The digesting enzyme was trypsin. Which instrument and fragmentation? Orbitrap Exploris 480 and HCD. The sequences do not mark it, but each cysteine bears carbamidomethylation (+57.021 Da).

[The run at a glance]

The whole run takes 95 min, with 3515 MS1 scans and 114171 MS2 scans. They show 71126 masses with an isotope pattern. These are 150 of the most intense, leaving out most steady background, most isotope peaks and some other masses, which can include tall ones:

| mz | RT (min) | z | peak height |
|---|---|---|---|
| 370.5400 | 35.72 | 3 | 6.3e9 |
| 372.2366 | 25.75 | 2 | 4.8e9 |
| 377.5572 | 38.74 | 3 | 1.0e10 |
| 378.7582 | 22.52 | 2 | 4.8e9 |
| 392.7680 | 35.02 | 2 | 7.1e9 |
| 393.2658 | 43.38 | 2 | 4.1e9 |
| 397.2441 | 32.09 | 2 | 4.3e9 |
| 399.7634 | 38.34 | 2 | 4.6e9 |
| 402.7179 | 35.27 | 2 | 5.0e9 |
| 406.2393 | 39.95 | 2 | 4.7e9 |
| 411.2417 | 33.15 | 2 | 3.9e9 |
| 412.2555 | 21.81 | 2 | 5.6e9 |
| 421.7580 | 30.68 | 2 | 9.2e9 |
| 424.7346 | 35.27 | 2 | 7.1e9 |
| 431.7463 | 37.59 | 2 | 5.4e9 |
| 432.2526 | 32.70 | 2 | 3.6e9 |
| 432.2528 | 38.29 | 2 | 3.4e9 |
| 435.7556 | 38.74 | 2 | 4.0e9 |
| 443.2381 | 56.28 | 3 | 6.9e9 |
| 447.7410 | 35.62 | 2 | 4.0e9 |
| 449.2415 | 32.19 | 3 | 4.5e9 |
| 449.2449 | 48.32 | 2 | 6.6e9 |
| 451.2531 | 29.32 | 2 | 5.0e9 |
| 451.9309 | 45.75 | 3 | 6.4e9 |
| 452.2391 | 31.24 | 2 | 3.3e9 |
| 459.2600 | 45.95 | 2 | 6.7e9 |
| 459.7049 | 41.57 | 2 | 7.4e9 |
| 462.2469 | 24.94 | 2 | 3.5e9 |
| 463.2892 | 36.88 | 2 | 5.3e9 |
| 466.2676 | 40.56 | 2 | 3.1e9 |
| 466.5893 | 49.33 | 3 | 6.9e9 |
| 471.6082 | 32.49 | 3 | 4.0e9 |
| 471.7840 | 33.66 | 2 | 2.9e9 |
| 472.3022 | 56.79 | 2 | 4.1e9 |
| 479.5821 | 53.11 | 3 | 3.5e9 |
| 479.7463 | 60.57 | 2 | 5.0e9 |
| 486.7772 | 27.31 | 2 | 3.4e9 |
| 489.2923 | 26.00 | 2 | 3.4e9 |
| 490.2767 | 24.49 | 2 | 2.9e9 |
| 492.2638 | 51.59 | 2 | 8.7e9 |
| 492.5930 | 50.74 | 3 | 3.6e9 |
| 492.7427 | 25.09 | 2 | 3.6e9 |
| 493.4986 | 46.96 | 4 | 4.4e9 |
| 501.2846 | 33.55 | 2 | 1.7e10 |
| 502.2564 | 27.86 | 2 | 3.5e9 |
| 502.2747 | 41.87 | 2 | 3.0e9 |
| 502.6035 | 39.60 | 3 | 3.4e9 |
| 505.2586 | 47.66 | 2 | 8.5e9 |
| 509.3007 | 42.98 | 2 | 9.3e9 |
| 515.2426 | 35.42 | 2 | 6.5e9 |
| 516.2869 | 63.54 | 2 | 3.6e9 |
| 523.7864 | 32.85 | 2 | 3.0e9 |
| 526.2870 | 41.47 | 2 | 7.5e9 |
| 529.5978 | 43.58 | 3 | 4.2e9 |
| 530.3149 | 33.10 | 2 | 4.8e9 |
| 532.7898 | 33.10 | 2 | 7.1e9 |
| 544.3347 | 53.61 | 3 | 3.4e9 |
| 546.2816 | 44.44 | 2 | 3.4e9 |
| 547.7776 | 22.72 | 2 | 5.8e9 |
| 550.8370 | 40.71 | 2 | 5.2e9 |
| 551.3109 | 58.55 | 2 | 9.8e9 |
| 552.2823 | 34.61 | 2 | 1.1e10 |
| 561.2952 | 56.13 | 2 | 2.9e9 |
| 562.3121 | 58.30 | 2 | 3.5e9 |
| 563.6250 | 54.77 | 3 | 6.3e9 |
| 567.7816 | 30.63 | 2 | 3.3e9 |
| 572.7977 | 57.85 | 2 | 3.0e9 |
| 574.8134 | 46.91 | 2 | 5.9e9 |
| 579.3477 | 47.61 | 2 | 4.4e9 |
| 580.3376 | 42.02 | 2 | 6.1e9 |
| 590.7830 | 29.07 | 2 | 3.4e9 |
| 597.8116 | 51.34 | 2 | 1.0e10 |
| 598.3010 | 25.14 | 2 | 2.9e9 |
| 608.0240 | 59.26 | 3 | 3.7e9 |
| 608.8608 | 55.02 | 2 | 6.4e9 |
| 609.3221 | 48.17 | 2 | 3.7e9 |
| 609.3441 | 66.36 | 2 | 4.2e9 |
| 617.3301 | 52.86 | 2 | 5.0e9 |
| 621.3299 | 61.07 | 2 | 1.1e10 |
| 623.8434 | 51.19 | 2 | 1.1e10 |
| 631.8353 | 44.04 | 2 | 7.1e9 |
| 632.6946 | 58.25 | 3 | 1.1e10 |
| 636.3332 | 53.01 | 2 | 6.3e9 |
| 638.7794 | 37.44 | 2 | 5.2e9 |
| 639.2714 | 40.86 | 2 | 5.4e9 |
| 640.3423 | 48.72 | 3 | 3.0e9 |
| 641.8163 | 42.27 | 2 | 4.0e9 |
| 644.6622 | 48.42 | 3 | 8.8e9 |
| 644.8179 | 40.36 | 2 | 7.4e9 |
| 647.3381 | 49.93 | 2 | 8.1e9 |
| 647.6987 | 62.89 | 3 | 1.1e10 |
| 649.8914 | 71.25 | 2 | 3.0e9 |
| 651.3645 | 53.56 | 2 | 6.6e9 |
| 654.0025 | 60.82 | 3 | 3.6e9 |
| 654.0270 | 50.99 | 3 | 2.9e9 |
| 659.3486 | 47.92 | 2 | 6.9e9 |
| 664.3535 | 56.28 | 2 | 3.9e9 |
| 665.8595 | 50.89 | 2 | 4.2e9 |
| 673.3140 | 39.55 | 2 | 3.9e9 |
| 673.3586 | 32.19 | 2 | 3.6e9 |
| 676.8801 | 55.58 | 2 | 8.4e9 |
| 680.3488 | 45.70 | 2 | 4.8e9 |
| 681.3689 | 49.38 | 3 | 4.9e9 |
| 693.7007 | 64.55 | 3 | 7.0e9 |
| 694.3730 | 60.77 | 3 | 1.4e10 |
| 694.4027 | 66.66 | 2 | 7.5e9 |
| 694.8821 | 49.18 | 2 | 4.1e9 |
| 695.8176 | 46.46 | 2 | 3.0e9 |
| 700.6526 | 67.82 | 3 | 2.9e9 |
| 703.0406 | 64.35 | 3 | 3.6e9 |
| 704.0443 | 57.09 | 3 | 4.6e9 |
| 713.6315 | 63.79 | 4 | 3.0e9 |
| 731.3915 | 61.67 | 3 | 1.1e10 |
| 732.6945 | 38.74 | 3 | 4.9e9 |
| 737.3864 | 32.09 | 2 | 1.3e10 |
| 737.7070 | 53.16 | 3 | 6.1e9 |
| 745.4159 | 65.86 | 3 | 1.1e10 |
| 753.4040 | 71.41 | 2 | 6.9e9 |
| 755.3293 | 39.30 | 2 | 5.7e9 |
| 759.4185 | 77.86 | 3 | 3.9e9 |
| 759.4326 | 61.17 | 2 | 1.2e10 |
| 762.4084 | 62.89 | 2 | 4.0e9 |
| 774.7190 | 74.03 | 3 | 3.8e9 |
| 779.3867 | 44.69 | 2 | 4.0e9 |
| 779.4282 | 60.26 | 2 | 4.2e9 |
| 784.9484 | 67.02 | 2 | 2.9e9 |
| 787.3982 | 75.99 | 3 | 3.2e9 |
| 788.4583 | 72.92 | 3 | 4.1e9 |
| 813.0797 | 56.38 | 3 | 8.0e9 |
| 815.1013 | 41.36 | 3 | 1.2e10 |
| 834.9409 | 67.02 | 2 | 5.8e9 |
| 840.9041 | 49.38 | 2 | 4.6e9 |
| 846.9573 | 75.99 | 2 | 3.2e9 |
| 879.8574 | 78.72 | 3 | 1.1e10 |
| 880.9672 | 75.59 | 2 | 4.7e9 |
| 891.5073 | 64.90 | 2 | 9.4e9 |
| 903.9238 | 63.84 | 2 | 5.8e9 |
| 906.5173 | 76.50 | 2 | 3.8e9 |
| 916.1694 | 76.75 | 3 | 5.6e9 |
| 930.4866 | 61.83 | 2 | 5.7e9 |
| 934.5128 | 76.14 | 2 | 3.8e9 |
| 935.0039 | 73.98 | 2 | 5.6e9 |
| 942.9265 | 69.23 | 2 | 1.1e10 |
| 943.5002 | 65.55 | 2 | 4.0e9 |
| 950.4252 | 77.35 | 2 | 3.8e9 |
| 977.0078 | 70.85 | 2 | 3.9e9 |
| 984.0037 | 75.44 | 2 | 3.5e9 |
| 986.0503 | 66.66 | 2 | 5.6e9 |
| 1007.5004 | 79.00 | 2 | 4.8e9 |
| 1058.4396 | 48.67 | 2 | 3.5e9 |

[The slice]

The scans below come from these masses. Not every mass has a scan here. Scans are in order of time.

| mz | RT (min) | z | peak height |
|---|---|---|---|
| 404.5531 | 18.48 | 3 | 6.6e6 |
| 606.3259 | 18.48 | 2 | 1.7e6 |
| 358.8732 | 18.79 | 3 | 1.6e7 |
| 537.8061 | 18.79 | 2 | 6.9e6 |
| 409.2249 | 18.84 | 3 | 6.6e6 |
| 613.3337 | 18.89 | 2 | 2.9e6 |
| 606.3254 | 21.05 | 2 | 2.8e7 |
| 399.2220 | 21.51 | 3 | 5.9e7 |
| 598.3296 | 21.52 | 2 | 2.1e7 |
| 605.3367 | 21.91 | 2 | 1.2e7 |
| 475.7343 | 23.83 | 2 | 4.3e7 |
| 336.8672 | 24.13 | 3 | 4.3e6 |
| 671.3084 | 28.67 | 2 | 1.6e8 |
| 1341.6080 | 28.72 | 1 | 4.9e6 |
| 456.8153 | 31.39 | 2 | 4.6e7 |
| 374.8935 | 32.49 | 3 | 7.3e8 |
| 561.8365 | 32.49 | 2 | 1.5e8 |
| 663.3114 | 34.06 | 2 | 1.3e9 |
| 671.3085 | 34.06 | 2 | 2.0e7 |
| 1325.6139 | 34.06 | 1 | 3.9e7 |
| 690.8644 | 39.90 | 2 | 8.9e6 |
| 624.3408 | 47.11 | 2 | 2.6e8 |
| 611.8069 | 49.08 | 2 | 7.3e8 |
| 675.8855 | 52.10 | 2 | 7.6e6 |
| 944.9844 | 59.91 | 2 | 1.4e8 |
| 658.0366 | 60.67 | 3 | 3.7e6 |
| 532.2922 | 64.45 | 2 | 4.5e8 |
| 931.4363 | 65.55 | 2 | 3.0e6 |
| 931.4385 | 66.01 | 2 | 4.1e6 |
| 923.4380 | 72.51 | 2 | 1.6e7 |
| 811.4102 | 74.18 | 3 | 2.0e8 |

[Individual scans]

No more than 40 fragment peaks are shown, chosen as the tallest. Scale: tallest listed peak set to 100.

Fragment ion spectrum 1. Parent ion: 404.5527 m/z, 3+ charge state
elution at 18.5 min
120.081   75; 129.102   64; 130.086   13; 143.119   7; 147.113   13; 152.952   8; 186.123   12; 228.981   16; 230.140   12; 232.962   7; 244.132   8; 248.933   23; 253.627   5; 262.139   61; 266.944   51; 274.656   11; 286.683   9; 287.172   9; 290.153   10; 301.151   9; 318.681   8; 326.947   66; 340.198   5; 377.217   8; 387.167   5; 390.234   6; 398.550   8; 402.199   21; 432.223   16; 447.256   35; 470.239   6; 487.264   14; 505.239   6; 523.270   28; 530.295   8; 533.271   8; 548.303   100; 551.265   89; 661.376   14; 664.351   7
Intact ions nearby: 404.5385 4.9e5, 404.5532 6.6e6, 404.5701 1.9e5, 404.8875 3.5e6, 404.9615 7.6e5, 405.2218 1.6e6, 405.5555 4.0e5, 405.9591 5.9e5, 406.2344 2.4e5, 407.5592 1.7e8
Peak annotations: 120.081 F immonium, 129.102 y1-H2O, 130.086 y1-NH3, 147.113 y1, 186.123 GK internal, 244.132 y2-H2O, 262.139 y2, 274.656 y5++, 287.172 TGK internal, 290.153 b2, 301.151 GKD internal, 340.198 b3-CH4SO, 387.167 b3-NH3, 390.234 y3, 398.550 parent-H2O+++, 402.199 TGKD internal, 447.256 y4, 487.264 b4-CH4SO, 523.270 a4, 530.295 y5-H2O, 533.271 b9++, 548.303 y5, 551.265 b4, 664.351 b5
Best candidate: M[+15.9949]K[+14.0157]NFLTGKDK
Match probability: 90%
Alternative assignments: none close

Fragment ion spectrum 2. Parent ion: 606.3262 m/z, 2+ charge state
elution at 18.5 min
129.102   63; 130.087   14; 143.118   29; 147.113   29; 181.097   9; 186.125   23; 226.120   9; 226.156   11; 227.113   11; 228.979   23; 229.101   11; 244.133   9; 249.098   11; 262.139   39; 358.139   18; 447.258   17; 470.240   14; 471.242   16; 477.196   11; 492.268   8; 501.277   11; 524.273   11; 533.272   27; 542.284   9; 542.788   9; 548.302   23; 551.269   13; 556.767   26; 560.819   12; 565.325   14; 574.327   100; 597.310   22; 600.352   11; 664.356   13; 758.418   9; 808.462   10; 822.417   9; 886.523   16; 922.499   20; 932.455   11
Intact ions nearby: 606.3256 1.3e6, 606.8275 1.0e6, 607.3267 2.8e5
Same neutral mass as scan 1, in a different charge state and at about the same time. Recurring here: that scan's b4, b5, b9++, y1, y2, y4 and y5.
Peak annotations: 129.102 y1-H2O, 130.087 y1-NH3, 147.113 y1, 226.156 b2-CH4SO, 244.133 y2-H2O, 262.139 y2, 447.258 y4, 524.273 b9-H2O++, 533.272 b9++, 548.302 y5, 551.269 b4, 574.327 parent-CH4SO++, 597.310 parent-H2O++, 600.352 b5-CH4SO, 664.356 b5, 758.418 b7-CH4SO, 808.462 y7, 822.417 b7, 922.499 y8
Best candidate: M[+15.9949]K[+14.0157]NFLTGKDK
Match probability: 90%
Alternative assignments: none close

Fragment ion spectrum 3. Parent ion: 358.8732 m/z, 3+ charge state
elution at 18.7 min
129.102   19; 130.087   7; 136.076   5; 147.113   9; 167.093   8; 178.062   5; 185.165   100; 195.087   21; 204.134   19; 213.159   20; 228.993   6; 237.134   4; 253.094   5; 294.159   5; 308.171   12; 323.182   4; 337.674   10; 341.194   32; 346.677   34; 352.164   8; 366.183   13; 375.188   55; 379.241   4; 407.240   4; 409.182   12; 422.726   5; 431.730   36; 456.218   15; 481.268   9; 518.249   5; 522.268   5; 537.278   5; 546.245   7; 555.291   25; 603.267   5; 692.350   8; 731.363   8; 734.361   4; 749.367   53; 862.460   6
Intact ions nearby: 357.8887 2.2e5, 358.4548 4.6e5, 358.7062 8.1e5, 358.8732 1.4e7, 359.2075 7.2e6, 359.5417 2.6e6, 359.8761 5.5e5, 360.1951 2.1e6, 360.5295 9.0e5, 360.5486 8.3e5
Peak annotations: 129.102 y1-H2O, 130.087 y1-NH3, 147.113 y1, 167.093 GH-CO internal, 185.165 a2, 195.087 GH internal, 204.134 y2, 213.159 b2, 237.134 HV internal, 253.094 DH internal, 308.171 IGH internal, 323.182 y3-H2O, 337.674 y6-H2O++, 341.194 y3, 346.677 y6++, 352.164 HVD internal, 366.183 y7-H2O++, 375.188 y7++, 407.240 VIGH internal, 409.182 GHVD internal, 422.726 y8-H2O++, 431.730 y8++, 456.218 y4, 481.268 y9++, 537.278 y5-H2O, 555.291 y5, 692.350 y6, 731.363 y7-H2O, 749.367 y7, 862.460 y8
Best candidate: IVIGHVDHGK
Match probability: 99%
Alternative assignments: none close

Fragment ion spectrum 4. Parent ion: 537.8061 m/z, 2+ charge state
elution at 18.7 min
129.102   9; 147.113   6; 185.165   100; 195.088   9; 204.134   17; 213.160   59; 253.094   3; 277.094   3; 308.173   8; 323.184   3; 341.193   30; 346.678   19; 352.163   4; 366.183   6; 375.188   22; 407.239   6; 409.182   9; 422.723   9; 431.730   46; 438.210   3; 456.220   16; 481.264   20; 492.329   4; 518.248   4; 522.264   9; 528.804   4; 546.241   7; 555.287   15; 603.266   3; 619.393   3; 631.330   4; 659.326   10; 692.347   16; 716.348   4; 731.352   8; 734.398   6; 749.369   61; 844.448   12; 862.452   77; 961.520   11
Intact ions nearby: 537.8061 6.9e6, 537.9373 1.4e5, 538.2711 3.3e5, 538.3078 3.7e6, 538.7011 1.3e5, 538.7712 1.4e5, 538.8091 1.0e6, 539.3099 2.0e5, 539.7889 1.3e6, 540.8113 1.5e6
Same neutral mass as scan 3, at another charge and at about the same time. The peaks in common include scan 3's y5, y6, y6++, y7, y7++, y8, y8++ and y9++.
Peak annotations: 129.102 y1-H2O, 147.113 y1, 185.165 a2, 195.088 GH internal, 204.134 y2, 213.160 b2, 253.094 DH internal, 308.173 IGH internal, 323.184 y3-H2O, 341.193 y3, 346.678 y6++, 352.163 HVD internal, 366.183 y7-H2O++, 375.188 y7++, 407.239 VIGH internal, 409.182 GHVD internal, 422.723 y8-H2O++, 431.730 y8++, 438.210 y4-H2O, 456.220 y4, 481.264 y9++, 528.804 parent-H2O++, 555.287 y5, 619.393 b6, 692.347 y6, 731.352 y7-H2O, 749.369 y7, 844.448 y8-H2O, 862.452 y8, 961.520 y9
Best candidate: IVIGHVDHGK
Match probability: 99%
Alternative assignments: none close

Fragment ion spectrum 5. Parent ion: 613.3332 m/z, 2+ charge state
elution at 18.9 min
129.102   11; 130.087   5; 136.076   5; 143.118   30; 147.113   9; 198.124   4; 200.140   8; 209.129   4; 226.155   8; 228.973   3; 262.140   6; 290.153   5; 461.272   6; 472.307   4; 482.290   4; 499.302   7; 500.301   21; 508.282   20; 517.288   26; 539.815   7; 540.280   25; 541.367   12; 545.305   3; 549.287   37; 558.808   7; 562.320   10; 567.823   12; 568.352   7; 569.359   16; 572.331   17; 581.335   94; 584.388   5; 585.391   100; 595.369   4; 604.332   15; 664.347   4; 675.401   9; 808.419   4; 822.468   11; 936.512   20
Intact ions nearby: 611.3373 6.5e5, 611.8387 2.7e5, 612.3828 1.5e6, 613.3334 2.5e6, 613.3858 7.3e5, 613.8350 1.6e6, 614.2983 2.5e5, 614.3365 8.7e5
Compared with scan 2, the neutral mass is about 14.01 Da heavier. Shared peaks include that scan's b5, y1 and y2. Moved by the same mass, divided by the ion's charge: that scan's b9++ to 540.280, y4 to 461.272, y5 to 562.320, y7 to 822.468, y8 to 936.512.
Peak annotations: 129.102 y1-H2O, 130.087 y1-NH3, 147.113 y1, 226.155 b2-CH4SO, 262.140 y2, 290.153 b2, 461.272 y4, 539.815 y9++, 540.280 b9++, 562.320 y5, 581.335 parent-CH4SO++, 604.332 parent-H2O++, 664.347 b5, 675.401 y6, 822.468 y7, 936.512 y8
Best candidate: M[+15.9949]K[+14.0157]NFLTGK[+14.0157]DK
Match probability: 85%
Alternative assignments: none close

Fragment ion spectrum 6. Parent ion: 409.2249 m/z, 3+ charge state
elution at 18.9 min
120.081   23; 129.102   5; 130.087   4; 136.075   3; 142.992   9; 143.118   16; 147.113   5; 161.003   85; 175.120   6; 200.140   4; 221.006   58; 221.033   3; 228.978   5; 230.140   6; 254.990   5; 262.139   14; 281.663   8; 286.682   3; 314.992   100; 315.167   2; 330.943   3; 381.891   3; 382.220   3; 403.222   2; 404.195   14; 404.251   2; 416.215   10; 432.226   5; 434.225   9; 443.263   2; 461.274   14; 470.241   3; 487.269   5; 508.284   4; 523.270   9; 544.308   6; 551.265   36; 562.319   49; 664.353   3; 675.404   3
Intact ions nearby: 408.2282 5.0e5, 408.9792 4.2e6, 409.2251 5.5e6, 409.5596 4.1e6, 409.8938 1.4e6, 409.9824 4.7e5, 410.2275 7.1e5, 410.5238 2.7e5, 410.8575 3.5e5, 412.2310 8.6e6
The same neutral mass as scan 5, in a different charge state and at about the same time. The peaks in common include that scan's b5, y1, y2, y4, y5 and y6.
Peak annotations: 120.081 F immonium, 129.102 y1-H2O, 130.087 y1-NH3, 147.113 y1, 262.139 y2, 281.663 y5++, 315.167 GK[+14.0157]D internal, 403.222 parent-H2O+++, 404.195 b3, 404.251 y3, 416.215 TGK[+14.0157]D internal, 443.263 y4-H2O, 461.274 y4, 487.269 b4-CH4SO, 523.270 a4, 544.308 y5-H2O, 551.265 b4, 562.319 y5, 664.353 b5, 675.404 y6
Best candidate: M[+15.9949]K[+14.0157]NFLTGK[+14.0157]DK
Match probability: 85%
Alternative assignments: none close

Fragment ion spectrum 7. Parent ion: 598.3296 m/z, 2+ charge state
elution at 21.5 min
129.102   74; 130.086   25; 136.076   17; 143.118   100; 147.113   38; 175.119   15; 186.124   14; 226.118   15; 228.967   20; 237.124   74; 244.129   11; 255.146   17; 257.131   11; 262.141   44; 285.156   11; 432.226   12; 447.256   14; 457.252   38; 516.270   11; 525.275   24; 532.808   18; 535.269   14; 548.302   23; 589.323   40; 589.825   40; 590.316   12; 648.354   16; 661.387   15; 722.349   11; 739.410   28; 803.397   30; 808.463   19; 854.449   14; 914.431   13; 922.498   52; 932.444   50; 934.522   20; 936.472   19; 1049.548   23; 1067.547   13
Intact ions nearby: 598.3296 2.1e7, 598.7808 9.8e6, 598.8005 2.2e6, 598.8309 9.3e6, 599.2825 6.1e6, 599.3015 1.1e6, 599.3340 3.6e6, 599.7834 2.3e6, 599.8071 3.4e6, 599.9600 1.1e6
Against scan 1, the neutral mass is about 15.99 Da lighter. Shared peaks include that scan's y1, y2, y4 and y5. Shifted by that mass, divided by the ion's charge: scan 1's b4 to 535.269, b5 to 648.354, b9++ to 525.275.
Peak annotations: 129.102 y1-H2O, 130.086 y1-NH3, 147.113 y1, 186.124 GK internal, 244.129 y2-H2O, 257.131 b2-NH3, 262.141 y2, 447.256 y4, 516.270 b9-H2O++, 525.275 b9++, 532.808 y9++, 535.269 b4, 548.302 y5, 589.323 parent-H2O++, 589.825 parent-H2O++ M+1, 648.354 b5, 661.387 y6, 808.463 y7, 922.498 y8, 934.522 b8, 1049.548 b9
Best candidate: MK[+14.0157]NFLTGKDK
Match probability: 90%
Alternative assignments: none close

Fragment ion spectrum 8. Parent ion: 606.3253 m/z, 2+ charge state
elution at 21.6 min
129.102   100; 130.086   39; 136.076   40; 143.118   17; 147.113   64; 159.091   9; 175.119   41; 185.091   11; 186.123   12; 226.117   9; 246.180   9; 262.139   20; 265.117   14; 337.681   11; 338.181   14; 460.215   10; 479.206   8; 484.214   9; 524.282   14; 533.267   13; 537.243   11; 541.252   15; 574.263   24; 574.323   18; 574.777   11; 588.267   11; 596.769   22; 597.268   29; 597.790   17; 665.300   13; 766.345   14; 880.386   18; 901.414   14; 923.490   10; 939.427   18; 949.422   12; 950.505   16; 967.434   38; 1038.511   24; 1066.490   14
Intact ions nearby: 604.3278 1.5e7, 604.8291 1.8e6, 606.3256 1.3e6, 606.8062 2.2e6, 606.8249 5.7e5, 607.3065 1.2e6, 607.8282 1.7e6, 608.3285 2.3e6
Peak annotations: none
Best candidate: none found

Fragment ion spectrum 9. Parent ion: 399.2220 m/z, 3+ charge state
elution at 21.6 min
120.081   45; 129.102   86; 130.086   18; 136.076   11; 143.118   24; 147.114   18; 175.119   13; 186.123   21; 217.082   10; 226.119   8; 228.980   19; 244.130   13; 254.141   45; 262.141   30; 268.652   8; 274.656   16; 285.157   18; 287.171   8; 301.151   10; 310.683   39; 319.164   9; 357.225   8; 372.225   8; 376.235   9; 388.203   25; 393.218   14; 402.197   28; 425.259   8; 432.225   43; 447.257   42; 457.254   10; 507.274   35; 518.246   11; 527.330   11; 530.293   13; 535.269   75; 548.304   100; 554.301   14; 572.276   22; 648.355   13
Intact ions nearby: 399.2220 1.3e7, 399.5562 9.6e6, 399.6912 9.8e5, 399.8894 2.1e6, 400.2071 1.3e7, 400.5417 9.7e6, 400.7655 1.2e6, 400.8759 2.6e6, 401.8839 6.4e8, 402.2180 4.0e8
The same neutral mass as scan 7, at another charge and at about the same time. Shared peaks include scan 7's b4, b5, y1, y2, y4 and y5.
Peak annotations: 120.081 F immonium, 129.102 y1-H2O, 130.086 y1-NH3, 147.114 y1, 186.123 GK internal, 244.130 y2-H2O, 262.141 y2, 274.656 y5++, 287.171 TGK internal, 301.151 GKD internal, 372.225 y3-H2O, 388.203 b3, 393.218 parent-H2O+++, 402.197 TGKD internal, 447.257 y4, 507.274 a4, 518.246 b4-NH3, 530.293 y5-H2O, 535.269 b4, 548.304 y5, 648.355 b5
Best candidate: MK[+14.0157]NFLTGKDK
Match probability: 85%
Alternative assignments: none close

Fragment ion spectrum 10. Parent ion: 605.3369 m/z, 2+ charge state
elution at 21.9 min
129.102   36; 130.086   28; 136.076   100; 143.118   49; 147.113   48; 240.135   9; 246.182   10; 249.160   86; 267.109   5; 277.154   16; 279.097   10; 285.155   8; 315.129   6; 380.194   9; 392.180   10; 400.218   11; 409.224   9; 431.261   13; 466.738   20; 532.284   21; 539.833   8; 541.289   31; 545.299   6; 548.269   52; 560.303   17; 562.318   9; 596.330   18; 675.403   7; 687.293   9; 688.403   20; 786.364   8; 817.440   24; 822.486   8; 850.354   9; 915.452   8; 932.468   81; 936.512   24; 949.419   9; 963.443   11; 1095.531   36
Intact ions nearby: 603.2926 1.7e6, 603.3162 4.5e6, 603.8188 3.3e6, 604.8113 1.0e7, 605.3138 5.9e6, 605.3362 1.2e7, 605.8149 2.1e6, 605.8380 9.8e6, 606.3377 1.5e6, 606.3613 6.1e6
Against scan 7, this peptide measures about 14.01 Da heavier. Shared peaks include that scan's y1. Shifted by that mass, divided by the ion's charge: scan 7's b9++ to 532.284, y5 to 562.318, y6 to 675.403, y8 to 936.512.
Peak annotations: 129.102 y1-H2O, 130.086 y1-NH3, 147.113 y1, 532.284 b9++, 545.299 y5-NH3, 562.318 y5, 596.330 parent-H2O++, 675.403 y6, 936.512 y8
Best candidate: MK[+14.0157]NFLTGK[+14.0157]DK
Match probability: 55%
Alternative assignments: MK[+14.0157]NFLTGKD[+14.0157]K [30%]
The doubt is over which residue is modified.

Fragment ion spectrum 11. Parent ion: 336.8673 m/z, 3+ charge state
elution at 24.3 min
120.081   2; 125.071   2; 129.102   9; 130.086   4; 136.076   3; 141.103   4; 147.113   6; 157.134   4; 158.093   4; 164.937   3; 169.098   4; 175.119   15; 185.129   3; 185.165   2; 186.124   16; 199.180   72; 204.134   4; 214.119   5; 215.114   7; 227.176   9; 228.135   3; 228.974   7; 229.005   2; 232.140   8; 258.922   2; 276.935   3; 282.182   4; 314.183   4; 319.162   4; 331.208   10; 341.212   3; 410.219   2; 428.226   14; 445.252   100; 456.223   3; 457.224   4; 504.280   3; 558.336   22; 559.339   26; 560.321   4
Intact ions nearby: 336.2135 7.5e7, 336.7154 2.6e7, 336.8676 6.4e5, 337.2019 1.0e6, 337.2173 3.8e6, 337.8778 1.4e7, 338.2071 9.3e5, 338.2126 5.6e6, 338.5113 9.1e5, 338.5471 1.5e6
Peak annotations: none
Best candidate: no peptide assigned

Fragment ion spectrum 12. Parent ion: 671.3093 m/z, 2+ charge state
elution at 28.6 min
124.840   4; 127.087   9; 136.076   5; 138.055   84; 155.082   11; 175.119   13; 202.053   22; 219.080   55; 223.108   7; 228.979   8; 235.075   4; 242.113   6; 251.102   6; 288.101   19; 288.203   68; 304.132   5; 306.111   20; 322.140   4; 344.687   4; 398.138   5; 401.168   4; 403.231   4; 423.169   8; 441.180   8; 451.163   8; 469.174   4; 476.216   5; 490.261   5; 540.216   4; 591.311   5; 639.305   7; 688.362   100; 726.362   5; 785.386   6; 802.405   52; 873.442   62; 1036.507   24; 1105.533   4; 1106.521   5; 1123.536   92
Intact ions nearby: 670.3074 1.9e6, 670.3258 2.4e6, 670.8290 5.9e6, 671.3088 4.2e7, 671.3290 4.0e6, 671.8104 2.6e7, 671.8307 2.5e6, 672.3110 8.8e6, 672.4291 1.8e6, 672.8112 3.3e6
Peak annotations: 136.076 Y immonium, 155.082 b2-CH4SO, 175.119 y1, 219.080 b2, 223.108 SY-CO internal, 235.075 M[+15.9949]S internal, 242.113 b3-CH4SO, 251.102 SY internal, 288.101 b3-H2O, 288.203 y2, 304.132 SYA-H2O internal, 306.111 b3, 322.140 SYA internal, 344.687 y6++, 398.138 M[+15.9949]SY internal, 401.168 PTSD internal, 403.231 y3, 441.180 a4, 451.163 b4-H2O, 469.174 b4, 476.216 b5-CH4SO, 490.261 y4, 540.216 b5, 591.311 y5, 639.305 parent-CH4SO++, 688.362 y6, 785.386 y7-NH3, 802.405 y7, 873.442 y8, 1036.507 y9, 1105.533 y10-H2O, 1106.521 y10-NH3, 1123.536 y10
Best candidate: AM[+15.9949]SYANPTSDIR
Match probability: 99%
Alternative assignments: none close

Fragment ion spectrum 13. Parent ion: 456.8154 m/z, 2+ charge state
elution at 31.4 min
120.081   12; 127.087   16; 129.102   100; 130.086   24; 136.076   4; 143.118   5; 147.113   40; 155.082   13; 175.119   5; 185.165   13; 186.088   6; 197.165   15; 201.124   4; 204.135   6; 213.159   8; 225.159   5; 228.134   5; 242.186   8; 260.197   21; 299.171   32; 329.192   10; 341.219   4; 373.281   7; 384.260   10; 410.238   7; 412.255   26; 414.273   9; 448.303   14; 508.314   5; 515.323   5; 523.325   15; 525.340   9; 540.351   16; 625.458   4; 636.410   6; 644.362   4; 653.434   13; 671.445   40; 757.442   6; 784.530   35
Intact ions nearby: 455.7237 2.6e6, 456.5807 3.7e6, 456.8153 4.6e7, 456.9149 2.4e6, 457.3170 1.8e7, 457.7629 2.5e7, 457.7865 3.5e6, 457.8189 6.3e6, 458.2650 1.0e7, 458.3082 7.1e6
Peak annotations: 129.102 y1-H2O, 130.086 y1-NH3, 147.113 y1, 186.088 AN internal, 225.159 b2-NH3, 228.134 NL internal, 242.186 b2, 260.197 y2, 299.171 LAN internal, 341.219 NLI internal, 373.281 y3, 410.238 b4-NH3, 412.255 LANL internal, 448.303 parent-NH3++, 523.325 b5-NH3, 540.351 b5, 636.410 b6-NH3, 653.434 b6, 671.445 y6, 784.530 y7
Best candidate: KLANLILK
Match probability: 99%
Alternative assignments: none close
Probable second peptide in the scan: GPLETPIGK (2+), giving 155.082 b2, 204.135 y2, 414.273 y4, 515.323 y5, 644.362 y6, 757.442 y7

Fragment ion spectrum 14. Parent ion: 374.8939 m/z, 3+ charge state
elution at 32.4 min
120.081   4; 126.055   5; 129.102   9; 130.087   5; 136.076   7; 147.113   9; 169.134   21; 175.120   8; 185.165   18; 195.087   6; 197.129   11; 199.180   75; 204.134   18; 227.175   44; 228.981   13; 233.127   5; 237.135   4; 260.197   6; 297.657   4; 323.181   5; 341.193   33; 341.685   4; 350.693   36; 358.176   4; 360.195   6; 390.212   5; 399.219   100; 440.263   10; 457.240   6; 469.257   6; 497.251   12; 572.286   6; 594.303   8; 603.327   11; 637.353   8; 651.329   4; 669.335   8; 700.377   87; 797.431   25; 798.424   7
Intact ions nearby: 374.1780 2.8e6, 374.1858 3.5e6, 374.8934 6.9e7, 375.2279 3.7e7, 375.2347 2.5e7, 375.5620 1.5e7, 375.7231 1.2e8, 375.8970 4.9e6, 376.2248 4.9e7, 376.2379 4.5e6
Peak annotations: 129.102 y1-H2O, 130.087 y1-NH3, 136.076 Y immonium, 147.113 y1, 169.134 VP-CO internal, 195.087 HG internal, 197.129 VP internal, 199.180 a2, 204.134 y2, 227.175 b2, 237.135 VH internal, 323.181 y3-H2O, 341.193 y3, 350.693 y6++, 358.176 PPY internal, 399.219 y7++, 440.263 y4, 497.251 PYVH internal, 594.303 PPYVH internal, 603.327 y5, 651.329 PPYVHG internal, 700.377 y6, 797.431 y7
Best candidate: ILVPPYVHGK
Match probability: 99%
Alternative assignments: none close

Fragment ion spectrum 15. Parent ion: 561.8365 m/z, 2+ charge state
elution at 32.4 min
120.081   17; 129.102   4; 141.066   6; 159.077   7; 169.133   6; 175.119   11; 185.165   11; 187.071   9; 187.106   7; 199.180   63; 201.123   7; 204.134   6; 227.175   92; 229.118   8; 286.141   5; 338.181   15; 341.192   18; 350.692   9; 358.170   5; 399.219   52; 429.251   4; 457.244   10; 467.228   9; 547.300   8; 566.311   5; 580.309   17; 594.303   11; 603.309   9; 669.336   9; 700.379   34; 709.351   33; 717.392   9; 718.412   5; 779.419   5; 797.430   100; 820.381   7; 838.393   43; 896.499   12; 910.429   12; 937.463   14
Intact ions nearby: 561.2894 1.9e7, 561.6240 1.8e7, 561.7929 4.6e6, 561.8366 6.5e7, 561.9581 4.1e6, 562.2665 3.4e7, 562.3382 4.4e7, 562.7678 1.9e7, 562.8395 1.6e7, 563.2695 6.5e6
The same neutral mass as scan 14, in a different charge state and at about the same time. Shared peaks include that scan's b2, y2, y3, y6, y6++, y7 and y7++.
Peak annotations: 129.102 y1-H2O, 187.106 y2-NH3, 199.180 a2, 204.134 y2, 227.175 b2, 341.192 y3, 350.692 y6++, 399.219 y7++, 457.244 VPPY internal, 594.303 PPYVH internal, 700.379 y6, 797.430 y7, 896.499 y8
Best candidate: ILVPPYVHGK
Match probability: 99%
Alternative assignments: none close
Probable second peptide in the scan: ADVEEIEYR (2+), giving 175.119 y1, 187.071 b2, 286.141 b3, 338.181 y2, 467.228 y3, 580.309 y4, 709.351 y5, 838.393 y6, 937.463 y7

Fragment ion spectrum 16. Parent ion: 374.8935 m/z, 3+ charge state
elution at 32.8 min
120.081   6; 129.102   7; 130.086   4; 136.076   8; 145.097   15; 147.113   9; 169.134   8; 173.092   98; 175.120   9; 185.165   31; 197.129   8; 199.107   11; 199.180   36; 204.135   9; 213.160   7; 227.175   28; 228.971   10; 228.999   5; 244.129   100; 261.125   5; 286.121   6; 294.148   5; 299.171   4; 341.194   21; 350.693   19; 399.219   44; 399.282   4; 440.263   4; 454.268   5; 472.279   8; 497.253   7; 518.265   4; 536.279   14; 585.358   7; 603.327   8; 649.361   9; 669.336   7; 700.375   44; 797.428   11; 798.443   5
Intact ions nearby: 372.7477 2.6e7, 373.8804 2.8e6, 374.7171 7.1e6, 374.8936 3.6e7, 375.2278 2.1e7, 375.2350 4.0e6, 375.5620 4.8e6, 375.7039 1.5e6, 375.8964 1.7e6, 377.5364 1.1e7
The same neutral mass as scan 15, in a different charge state and at about the same time. Shared peaks include scan 15's b2, y2, y3, y6, y6++, y7 and y7++.
Peak annotations: 129.102 y1-H2O, 130.086 y1-NH3, 136.076 Y immonium, 147.113 y1, 199.180 a2, 204.135 y2, 227.175 b2, 341.194 y3, 350.693 y6++, 399.219 y7++, 440.263 y4, 497.253 PYVH internal, 603.327 y5, 700.375 y6, 797.428 y7
Best candidate: ILVPPYVHGK
Match probability: 99%
Alternative assignments: none close

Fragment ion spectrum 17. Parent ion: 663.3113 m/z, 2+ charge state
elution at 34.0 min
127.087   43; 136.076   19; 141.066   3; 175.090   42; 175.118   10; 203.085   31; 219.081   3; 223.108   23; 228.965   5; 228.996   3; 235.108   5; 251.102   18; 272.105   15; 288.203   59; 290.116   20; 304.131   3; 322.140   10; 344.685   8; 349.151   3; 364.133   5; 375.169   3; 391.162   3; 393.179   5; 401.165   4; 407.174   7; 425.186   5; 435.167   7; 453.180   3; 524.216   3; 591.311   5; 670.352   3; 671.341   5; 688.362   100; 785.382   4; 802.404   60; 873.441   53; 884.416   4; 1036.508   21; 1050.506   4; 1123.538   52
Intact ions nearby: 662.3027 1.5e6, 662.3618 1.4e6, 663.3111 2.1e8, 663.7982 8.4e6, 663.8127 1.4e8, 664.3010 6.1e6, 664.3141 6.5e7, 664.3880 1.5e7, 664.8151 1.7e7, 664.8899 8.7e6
Compared with scan 12, this peptide measures about 16.00 Da lighter. Shared peaks include that scan's y2, y5, y6, y6++, y7, y8, y9 and y10. Shifted by that mass: scan 12's b2 to 203.085, b3 to 290.116, b4 to 453.180, b5 to 524.216.
Peak annotations: 136.076 Y immonium, 175.090 a2, 175.118 y1, 203.085 b2, 219.081 MS internal, 223.108 SY-CO internal, 235.108 YA internal, 251.102 SY internal, 272.105 b3-H2O, 288.203 y2, 290.116 b3, 304.131 SYA-H2O internal, 322.140 SYA internal, 344.685 y6++, 349.151 YAN internal, 401.165 PTSD internal, 425.186 a4, 435.167 b4-H2O, 453.180 b4, 524.216 b5, 591.311 y5, 670.352 y6-H2O, 671.341 y6-NH3, 688.362 y6, 785.382 y7-NH3, 802.404 y7, 873.441 y8, 1036.508 y9, 1123.538 y10
Best candidate: AMSYANPTSDIR
Match probability: 99%
Alternative assignments: none close

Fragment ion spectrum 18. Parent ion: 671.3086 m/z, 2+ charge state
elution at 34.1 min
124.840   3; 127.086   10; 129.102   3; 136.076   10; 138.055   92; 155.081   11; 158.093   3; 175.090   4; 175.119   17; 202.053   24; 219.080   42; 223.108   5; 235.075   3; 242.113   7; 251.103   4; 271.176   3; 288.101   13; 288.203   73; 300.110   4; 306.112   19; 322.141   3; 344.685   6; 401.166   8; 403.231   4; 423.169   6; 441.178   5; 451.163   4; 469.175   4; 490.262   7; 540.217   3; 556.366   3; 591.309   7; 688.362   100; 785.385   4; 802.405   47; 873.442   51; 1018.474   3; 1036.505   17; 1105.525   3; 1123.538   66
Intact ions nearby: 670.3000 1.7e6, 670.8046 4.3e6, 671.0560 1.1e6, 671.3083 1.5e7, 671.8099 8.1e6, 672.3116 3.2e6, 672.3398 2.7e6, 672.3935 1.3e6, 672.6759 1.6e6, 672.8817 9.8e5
The same precursor as scan 12, but 5 min later. Shared peaks include that scan's y4, y5, y6, y6++, y7, y8, y9 and y10.
Peak annotations: 136.076 Y immonium, 155.081 b2-CH4SO, 158.093 y1-NH3, 175.119 y1, 219.080 b2, 223.108 SY-CO internal, 235.075 M[+15.9949]S internal, 242.113 b3-CH4SO, 251.103 SY internal, 271.176 y2-NH3, 288.101 b3-H2O, 288.203 y2, 306.112 b3, 322.141 SYA internal, 344.685 y6++, 401.166 PTSD internal, 403.231 y3, 441.178 a4, 451.163 b4-H2O, 469.175 b4, 490.262 y4, 540.217 b5, 591.309 y5, 688.362 y6, 785.385 y7-NH3, 802.405 y7, 873.442 y8, 1036.505 y9, 1105.525 y10-H2O, 1123.538 y10
Best candidate: AM[+15.9949]SYANPTSDIR
Match probability: 99%
Alternative assignments: none close

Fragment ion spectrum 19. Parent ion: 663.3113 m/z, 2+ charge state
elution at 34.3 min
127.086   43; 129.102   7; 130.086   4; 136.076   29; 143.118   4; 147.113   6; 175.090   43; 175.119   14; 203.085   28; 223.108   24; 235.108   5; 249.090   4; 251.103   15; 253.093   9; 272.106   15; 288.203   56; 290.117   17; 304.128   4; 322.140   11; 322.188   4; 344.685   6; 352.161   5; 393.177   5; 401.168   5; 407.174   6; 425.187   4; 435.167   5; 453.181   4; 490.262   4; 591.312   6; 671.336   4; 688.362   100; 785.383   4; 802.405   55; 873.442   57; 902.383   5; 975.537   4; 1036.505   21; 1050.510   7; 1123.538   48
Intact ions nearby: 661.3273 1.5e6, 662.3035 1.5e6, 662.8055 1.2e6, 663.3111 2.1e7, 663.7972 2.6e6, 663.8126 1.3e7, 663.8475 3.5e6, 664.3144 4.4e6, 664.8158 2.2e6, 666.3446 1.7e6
The same precursor as scan 17 and at about the same time. Shared peaks include scan 17's y2, y5, y6, y6++, y7, y8, y9 and y10.
Peak annotations: 136.076 Y immonium, 175.090 a2, 175.119 y1, 203.085 b2, 223.108 SY-CO internal, 235.108 YA internal, 251.103 SY internal, 272.106 b3-H2O, 288.203 y2, 290.117 b3, 304.128 SYA-H2O internal, 322.140 SYA internal, 344.685 y6++, 401.168 PTSD internal, 425.187 a4, 435.167 b4-H2O, 453.181 b4, 490.262 y4, 591.312 y5, 671.336 y6-NH3, 688.362 y6, 785.383 y7-NH3, 802.405 y7, 873.442 y8, 1036.505 y9, 1123.538 y10
Best candidate: AMSYANPTSDIR
Match probability: 99%
Alternative assignments: none close

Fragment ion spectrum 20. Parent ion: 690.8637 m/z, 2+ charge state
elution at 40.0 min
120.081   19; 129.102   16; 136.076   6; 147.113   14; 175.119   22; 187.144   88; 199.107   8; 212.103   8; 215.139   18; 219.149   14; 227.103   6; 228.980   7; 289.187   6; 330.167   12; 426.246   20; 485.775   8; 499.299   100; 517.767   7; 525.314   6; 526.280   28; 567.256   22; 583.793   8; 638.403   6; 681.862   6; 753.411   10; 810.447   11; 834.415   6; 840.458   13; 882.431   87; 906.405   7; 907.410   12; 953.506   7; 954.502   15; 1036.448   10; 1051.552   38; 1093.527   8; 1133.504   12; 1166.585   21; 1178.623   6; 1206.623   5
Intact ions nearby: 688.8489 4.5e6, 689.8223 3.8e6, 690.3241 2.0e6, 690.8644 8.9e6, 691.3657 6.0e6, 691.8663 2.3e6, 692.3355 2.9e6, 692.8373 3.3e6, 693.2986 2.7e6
Peak annotations: 175.119 y1, 330.167 ESL internal, 485.775 y8++, 499.299 y4, 681.862 parent-H2O++, 882.431 b8, 1093.527 b10
Best candidate: [-17.0265]-QAVESLRDPNLR
Match probability: 90%
Alternative assignments: none close

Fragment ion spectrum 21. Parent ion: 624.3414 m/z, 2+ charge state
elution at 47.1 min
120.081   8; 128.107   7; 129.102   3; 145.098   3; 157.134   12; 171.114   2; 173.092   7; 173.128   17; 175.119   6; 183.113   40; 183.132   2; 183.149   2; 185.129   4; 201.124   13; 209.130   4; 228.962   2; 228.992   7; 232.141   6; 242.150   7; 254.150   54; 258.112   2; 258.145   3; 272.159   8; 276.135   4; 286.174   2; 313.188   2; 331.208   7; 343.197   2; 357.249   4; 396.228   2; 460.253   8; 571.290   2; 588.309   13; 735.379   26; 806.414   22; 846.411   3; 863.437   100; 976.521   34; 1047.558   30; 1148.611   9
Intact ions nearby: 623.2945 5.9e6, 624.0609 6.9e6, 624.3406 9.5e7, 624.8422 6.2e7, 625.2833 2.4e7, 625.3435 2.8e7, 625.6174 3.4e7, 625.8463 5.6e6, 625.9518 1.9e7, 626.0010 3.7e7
Peak annotations: 120.081 F immonium, 145.098 TA-CO internal, 157.134 AL-CO internal, 171.114 LG internal, 173.092 TA internal, 173.128 a2, 175.119 y1, 183.113 b2-H2O, 185.129 AL internal, 201.124 b2, 232.141 y2, 242.150 ALG internal, 254.150 b3-H2O, 272.159 b3, 276.135 FQ internal, 286.174 TAL internal, 313.188 ALGA internal, 331.208 y3, 343.197 TALG internal, 460.253 y4, 571.290 y5-NH3, 588.309 y5, 735.379 y6, 806.414 y7, 846.411 y8-NH3, 863.437 y8, 976.521 y9, 1047.558 y10, 1148.611 y11
Best candidate: VTALGAFQEVGR
Match probability: 99%
Alternative assignments: none close

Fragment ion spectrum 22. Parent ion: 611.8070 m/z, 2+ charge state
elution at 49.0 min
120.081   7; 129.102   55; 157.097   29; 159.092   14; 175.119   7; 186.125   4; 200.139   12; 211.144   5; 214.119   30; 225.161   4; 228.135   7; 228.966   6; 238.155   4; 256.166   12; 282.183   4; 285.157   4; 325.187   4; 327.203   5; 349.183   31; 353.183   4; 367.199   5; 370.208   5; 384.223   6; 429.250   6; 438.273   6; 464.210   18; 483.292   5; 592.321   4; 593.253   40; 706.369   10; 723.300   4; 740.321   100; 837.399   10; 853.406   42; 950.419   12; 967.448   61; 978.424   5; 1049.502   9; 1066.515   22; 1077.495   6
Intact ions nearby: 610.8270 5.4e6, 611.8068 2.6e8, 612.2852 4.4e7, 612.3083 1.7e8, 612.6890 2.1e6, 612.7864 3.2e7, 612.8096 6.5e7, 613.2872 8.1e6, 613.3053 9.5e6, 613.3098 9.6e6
Peak annotations: 120.081 F immonium, 129.102 a2, 157.097 b2, 175.119 y1, 186.125 VN-CO internal, 200.139 NL-CO internal, 214.119 VN internal, 228.135 NL internal, 238.155 b3-H2O, 256.166 b3, 327.203 VNL internal, 349.183 y3, 353.183 b4-NH3, 370.208 b4, 464.210 y4, 483.292 b5, 593.253 y5, 723.300 y6-NH3, 740.321 y6, 853.406 y7, 950.419 y8-NH3, 967.448 y8, 1066.515 y9
Best candidate: GVVNLFEDSSR
Match probability: 99%
Alternative assignments: none close

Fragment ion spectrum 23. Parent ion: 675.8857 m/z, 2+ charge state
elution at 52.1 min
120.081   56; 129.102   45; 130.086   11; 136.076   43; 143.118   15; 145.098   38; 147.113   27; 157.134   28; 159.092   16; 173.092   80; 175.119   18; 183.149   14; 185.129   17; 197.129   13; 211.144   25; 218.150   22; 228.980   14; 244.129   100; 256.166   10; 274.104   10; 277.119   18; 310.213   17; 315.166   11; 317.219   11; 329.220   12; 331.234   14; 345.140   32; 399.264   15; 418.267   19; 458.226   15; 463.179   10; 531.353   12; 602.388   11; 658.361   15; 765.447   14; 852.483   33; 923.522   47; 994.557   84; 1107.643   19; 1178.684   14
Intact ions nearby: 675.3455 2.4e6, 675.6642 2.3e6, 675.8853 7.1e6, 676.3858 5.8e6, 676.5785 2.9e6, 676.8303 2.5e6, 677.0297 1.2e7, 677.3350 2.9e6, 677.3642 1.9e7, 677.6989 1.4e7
Peak annotations: 129.102 y1-H2O, 130.086 y1-NH3, 136.076 Y immonium, 145.098 a2, 147.113 y1, 157.134 AI-CO internal, 173.092 b2, 185.129 AI internal, 244.129 b3, 256.166 AAI internal, 317.219 y3, 418.267 y4, 531.353 y5, 602.388 y6, 765.447 y7, 852.483 y8, 923.522 y9, 994.557 y10, 1107.643 y11, 1178.684 y12
Best candidate: TAAIAASYALTGLK
Match probability: 99%
Alternative assignments: none close

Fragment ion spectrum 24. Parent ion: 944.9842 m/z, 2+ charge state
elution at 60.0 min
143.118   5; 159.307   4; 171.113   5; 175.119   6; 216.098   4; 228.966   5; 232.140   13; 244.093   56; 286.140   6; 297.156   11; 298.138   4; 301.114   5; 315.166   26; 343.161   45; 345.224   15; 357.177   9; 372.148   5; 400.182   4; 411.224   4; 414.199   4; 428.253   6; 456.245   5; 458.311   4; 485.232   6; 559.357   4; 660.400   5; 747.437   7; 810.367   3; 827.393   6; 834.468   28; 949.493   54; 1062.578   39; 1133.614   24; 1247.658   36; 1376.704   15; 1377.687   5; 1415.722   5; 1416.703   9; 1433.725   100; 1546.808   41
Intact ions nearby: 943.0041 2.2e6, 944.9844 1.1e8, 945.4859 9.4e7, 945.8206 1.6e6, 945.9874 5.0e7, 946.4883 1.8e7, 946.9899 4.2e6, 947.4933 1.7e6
Peak annotations: 143.118 AV-CO internal, 171.113 AV internal, 175.119 y1, 216.098 a3, 232.140 y2, 244.093 b3, 286.140 DAV internal, 301.114 GEN internal, 315.166 a4, 343.161 b4, 345.224 y3, 414.199 IGEN internal, 428.253 a5, 456.245 b5, 458.311 y4, 559.357 y5, 660.400 y6, 747.437 y7, 810.367 b9-NH3, 827.393 b9, 834.468 y8, 949.493 y9, 1062.578 y10, 1133.614 y11, 1247.658 y12, 1376.704 y13, 1415.722 y14-H2O, 1416.703 y14-NH3, 1433.725 y14, 1546.808 y15
Best candidate: GDAVIGENAIDSSTTILGR
Match probability: 99%
Alternative assignments: none close

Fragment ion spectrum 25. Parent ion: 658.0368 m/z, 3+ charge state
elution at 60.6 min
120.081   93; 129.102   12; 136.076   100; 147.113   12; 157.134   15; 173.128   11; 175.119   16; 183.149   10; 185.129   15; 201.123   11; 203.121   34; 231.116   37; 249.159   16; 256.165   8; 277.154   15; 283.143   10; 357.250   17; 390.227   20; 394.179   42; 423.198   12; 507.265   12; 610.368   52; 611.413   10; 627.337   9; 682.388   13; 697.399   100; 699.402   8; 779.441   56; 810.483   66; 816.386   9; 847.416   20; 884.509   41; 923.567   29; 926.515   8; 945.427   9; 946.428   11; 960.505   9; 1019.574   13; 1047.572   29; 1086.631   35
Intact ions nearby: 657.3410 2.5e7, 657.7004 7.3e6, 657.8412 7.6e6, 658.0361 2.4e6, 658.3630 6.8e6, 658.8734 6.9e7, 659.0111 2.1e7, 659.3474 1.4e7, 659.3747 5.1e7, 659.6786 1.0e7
Peak annotations: 120.081 F immonium, 129.102 y1-H2O, 147.113 y1, 357.250 y3, 627.337 b11-H2O++, 682.388 y7-NH3, 699.402 y7
Best candidate: KVTFVVEEEPLGDLGPLK as its M+2 isotope
Match probability: 25%
Alternative assignments: none close

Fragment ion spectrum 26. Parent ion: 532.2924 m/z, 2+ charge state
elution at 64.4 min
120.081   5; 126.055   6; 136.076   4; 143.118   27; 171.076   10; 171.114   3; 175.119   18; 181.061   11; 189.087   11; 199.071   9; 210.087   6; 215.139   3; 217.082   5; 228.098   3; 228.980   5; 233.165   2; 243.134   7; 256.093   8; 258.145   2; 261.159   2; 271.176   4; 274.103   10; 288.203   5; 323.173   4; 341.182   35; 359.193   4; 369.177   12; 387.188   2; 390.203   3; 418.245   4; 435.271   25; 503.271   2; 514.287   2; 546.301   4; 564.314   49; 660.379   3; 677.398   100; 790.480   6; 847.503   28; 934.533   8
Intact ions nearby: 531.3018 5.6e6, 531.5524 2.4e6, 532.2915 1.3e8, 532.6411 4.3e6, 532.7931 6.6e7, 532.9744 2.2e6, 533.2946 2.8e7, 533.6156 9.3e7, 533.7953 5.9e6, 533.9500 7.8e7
Peak annotations: 120.081 F immonium, 143.118 GI-CO internal, 171.114 GI internal, 175.119 y1, 189.087 a2, 199.071 b2-H2O, 215.139 LE-CO internal, 217.082 b2, 233.165 FL-CO internal, 243.134 LE internal, 256.093 b3-H2O, 258.145 SGI internal, 261.159 FL internal, 271.176 y2-NH3, 274.103 b3, 288.203 y2, 359.193 a4, 369.177 b4-H2O, 387.188 b4, 390.203 LEF internal, 418.245 y3-NH3, 435.271 y3, 546.301 y4-H2O, 564.314 y4, 677.398 y5, 790.480 y6, 847.503 y7, 934.533 y8
Best candidate: ESGILEFLR
Match probability: 99%
Alternative assignments: none close

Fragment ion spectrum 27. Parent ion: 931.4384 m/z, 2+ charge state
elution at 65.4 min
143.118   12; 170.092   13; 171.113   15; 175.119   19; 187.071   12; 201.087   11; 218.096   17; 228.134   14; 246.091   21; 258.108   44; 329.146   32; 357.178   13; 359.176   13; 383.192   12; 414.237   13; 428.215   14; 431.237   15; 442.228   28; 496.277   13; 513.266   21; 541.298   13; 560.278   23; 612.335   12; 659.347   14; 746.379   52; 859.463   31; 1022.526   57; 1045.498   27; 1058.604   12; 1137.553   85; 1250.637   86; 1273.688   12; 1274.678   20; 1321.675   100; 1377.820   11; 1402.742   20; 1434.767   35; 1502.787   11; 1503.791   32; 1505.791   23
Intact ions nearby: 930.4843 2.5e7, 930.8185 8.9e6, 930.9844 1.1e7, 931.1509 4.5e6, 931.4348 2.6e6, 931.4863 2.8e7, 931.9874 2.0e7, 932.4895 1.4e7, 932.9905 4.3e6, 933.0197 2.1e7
Peak annotations: 175.119 y1, 414.237 a5, 442.228 b5, 1045.498 y9
Best candidate: VVDGADLM[+15.9949]PEDIVDMAR
Match probability: 60%
Alternative assignments: none close
Probable second peptide in the scan: VAGEALALDYLSVEQQR (2+), giving 171.113 b2, 228.134 b3, 357.178 b4, 428.215 b5, 431.237 y3, 541.298 b6, 560.278 y4, 612.335 b7, 659.347 y5, 746.379 y6, 859.463 y7, 1022.526 y8, 1137.553 y9, 1250.637 y10, 1321.675 y11, 1434.767 y12, 1505.791 y13

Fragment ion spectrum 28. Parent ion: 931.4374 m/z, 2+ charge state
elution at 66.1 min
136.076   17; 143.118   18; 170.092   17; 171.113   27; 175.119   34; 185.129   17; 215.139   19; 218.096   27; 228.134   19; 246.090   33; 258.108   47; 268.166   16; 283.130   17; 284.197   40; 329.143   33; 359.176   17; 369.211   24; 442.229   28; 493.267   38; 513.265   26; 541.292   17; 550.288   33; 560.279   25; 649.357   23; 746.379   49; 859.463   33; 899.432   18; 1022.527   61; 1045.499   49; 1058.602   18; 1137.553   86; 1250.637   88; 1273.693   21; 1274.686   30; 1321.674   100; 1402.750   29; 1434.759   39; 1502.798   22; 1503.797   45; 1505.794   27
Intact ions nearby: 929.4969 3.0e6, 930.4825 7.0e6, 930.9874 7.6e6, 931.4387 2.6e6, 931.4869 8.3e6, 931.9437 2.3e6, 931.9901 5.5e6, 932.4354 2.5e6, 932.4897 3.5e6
Peak annotations: 175.119 y1, 442.229 b5, 899.432 parent-CH4SO++, 1045.499 y9
Best candidate: VVDGADLM[+15.9949]PEDIVDMAR
Match probability: 60%
Alternative assignments: none close
Probable second peptide in the scan: VAGEALALDYLSVEQQR (2+), giving 171.113 b2, 228.134 b3, 560.279 y4, 746.379 y6, 859.463 y7, 1022.527 y8, 1137.553 y9, 1250.637 y10, 1321.674 y11, 1434.759 y12, 1505.794 y13

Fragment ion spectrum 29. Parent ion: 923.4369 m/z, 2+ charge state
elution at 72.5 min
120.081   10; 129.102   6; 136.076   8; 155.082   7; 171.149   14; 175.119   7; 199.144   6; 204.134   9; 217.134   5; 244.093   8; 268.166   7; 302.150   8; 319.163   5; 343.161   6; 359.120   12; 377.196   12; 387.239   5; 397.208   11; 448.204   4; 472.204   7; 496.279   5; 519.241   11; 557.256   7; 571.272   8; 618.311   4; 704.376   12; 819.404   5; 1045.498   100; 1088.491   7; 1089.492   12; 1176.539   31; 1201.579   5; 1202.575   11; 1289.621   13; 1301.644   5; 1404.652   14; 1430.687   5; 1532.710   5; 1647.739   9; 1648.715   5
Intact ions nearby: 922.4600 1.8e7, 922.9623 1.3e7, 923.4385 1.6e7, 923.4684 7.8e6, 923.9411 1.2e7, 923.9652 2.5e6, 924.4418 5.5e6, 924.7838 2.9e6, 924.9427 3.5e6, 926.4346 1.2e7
Peak annotations: 171.149 a2, 175.119 y1, 199.144 b2, 244.093 DGA internal, 343.161 VDGA internal, 359.120 DGAD internal, 377.196 y3, 557.256 b6, 704.376 y6, 819.404 y7, 1045.498 y9, 1176.539 y10, 1289.621 y11, 1404.652 y12, 1532.710 y14, 1647.739 y15
Best candidate: VVDGADLMPEDIVDMAR
Match probability: 99%
Alternative assignments: none close
Probable second peptide in the scan: FPGLEVLGSYYVAEDGK (2+), giving 204.134 y2, 302.150 b3, 319.163 y3, 448.204 y4, 519.241 y5, 618.311 y6, 1088.491 y10, 1201.579 y11

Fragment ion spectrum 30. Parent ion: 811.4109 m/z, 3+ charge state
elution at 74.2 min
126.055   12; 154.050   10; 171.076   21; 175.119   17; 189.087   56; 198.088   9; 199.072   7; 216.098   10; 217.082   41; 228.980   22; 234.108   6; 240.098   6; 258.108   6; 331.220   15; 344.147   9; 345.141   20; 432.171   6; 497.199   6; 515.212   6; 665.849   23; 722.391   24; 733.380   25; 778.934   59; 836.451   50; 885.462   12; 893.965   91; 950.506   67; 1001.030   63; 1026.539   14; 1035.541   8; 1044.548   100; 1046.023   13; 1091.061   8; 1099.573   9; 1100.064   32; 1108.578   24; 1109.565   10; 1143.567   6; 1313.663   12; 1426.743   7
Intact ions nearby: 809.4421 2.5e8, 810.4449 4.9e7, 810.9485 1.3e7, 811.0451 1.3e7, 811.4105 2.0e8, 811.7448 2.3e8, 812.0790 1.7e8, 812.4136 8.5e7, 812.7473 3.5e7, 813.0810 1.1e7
Peak annotations: 175.119 y1, 189.087 a2, 198.088 QS-H2O internal, 199.072 b2-H2O, 216.098 QS internal, 217.082 b2, 240.098 EQ-H2O internal, 258.108 EQ internal, 331.220 y2, 344.147 IDD internal, 345.141 b3, 432.171 b4, 515.212 b5-H2O, 665.849 y11++, 722.391 y12++, 778.934 y13++, 836.451 y14++, 893.965 y15++, 950.506 y16++, 1001.030 y17++, 1035.541 y18-H2O++, 1044.548 y18++, 1099.573 y19-H2O++, 1100.064 y19-NH3++, 1108.578 y19++, 1143.567 y9-NH3, 1313.663 y11-NH3, 1426.743 y12-NH3
Best candidate: SEQSTIDDILGLEEESLLERR
Match probability: 99%
Alternative assignments: none close

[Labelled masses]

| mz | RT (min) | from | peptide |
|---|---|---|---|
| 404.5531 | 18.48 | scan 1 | M[+15.9949]K[+14.0157]NFLTGKDK |
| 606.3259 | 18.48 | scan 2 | M[+15.9949]K[+14.0157]NFLTGKDK |
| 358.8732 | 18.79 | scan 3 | IVIGHVDHGK |
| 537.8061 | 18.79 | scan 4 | IVIGHVDHGK |
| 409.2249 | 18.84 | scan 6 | M[+15.9949]K[+14.0157]NFLTGK[+14.0157]DK |
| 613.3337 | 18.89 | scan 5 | M[+15.9949]K[+14.0157]NFLTGK[+14.0157]DK |
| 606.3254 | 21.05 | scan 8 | unlabelled |
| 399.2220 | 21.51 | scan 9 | MK[+14.0157]NFLTGKDK |
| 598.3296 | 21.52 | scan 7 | MK[+14.0157]NFLTGKDK |
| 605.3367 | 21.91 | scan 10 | MK[+14.0157]NFLTGK[+14.0157]DK (site uncertain) |
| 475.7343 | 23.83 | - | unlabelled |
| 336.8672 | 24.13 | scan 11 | unlabelled |
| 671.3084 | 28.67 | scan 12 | AM[+15.9949]SYANPTSDIR |
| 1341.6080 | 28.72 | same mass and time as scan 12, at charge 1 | AM[+15.9949]SYANPTSDIR |
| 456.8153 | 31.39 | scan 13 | KLANLILK |
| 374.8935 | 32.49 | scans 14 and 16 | ILVPPYVHGK |
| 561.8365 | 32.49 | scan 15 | ILVPPYVHGK |
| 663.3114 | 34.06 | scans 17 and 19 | AMSYANPTSDIR |
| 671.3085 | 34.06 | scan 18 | AM[+15.9949]SYANPTSDIR |
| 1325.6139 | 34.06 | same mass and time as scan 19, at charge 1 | AMSYANPTSDIR |
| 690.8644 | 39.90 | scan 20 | [-17.0265]-QAVESLRDPNLR |
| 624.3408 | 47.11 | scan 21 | VTALGAFQEVGR |
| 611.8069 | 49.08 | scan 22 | GVVNLFEDSSR |
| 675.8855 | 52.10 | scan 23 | TAAIAASYALTGLK |
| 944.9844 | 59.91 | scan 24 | GDAVIGENAIDSSTTILGR |
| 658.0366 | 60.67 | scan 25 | KVTFVVEEEPLGDLGPLK as its M+2 isotope (only a guess) |
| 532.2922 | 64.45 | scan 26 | ESGILEFLR |
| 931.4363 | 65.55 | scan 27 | VVDGADLM[+15.9949]PEDIVDMAR (uncertain) |
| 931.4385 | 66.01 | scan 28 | VVDGADLM[+15.9949]PEDIVDMAR (uncertain) |
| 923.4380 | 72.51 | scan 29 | VVDGADLMPEDIVDMAR |
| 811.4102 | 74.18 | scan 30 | SEQSTIDDILGLEEESLLERR |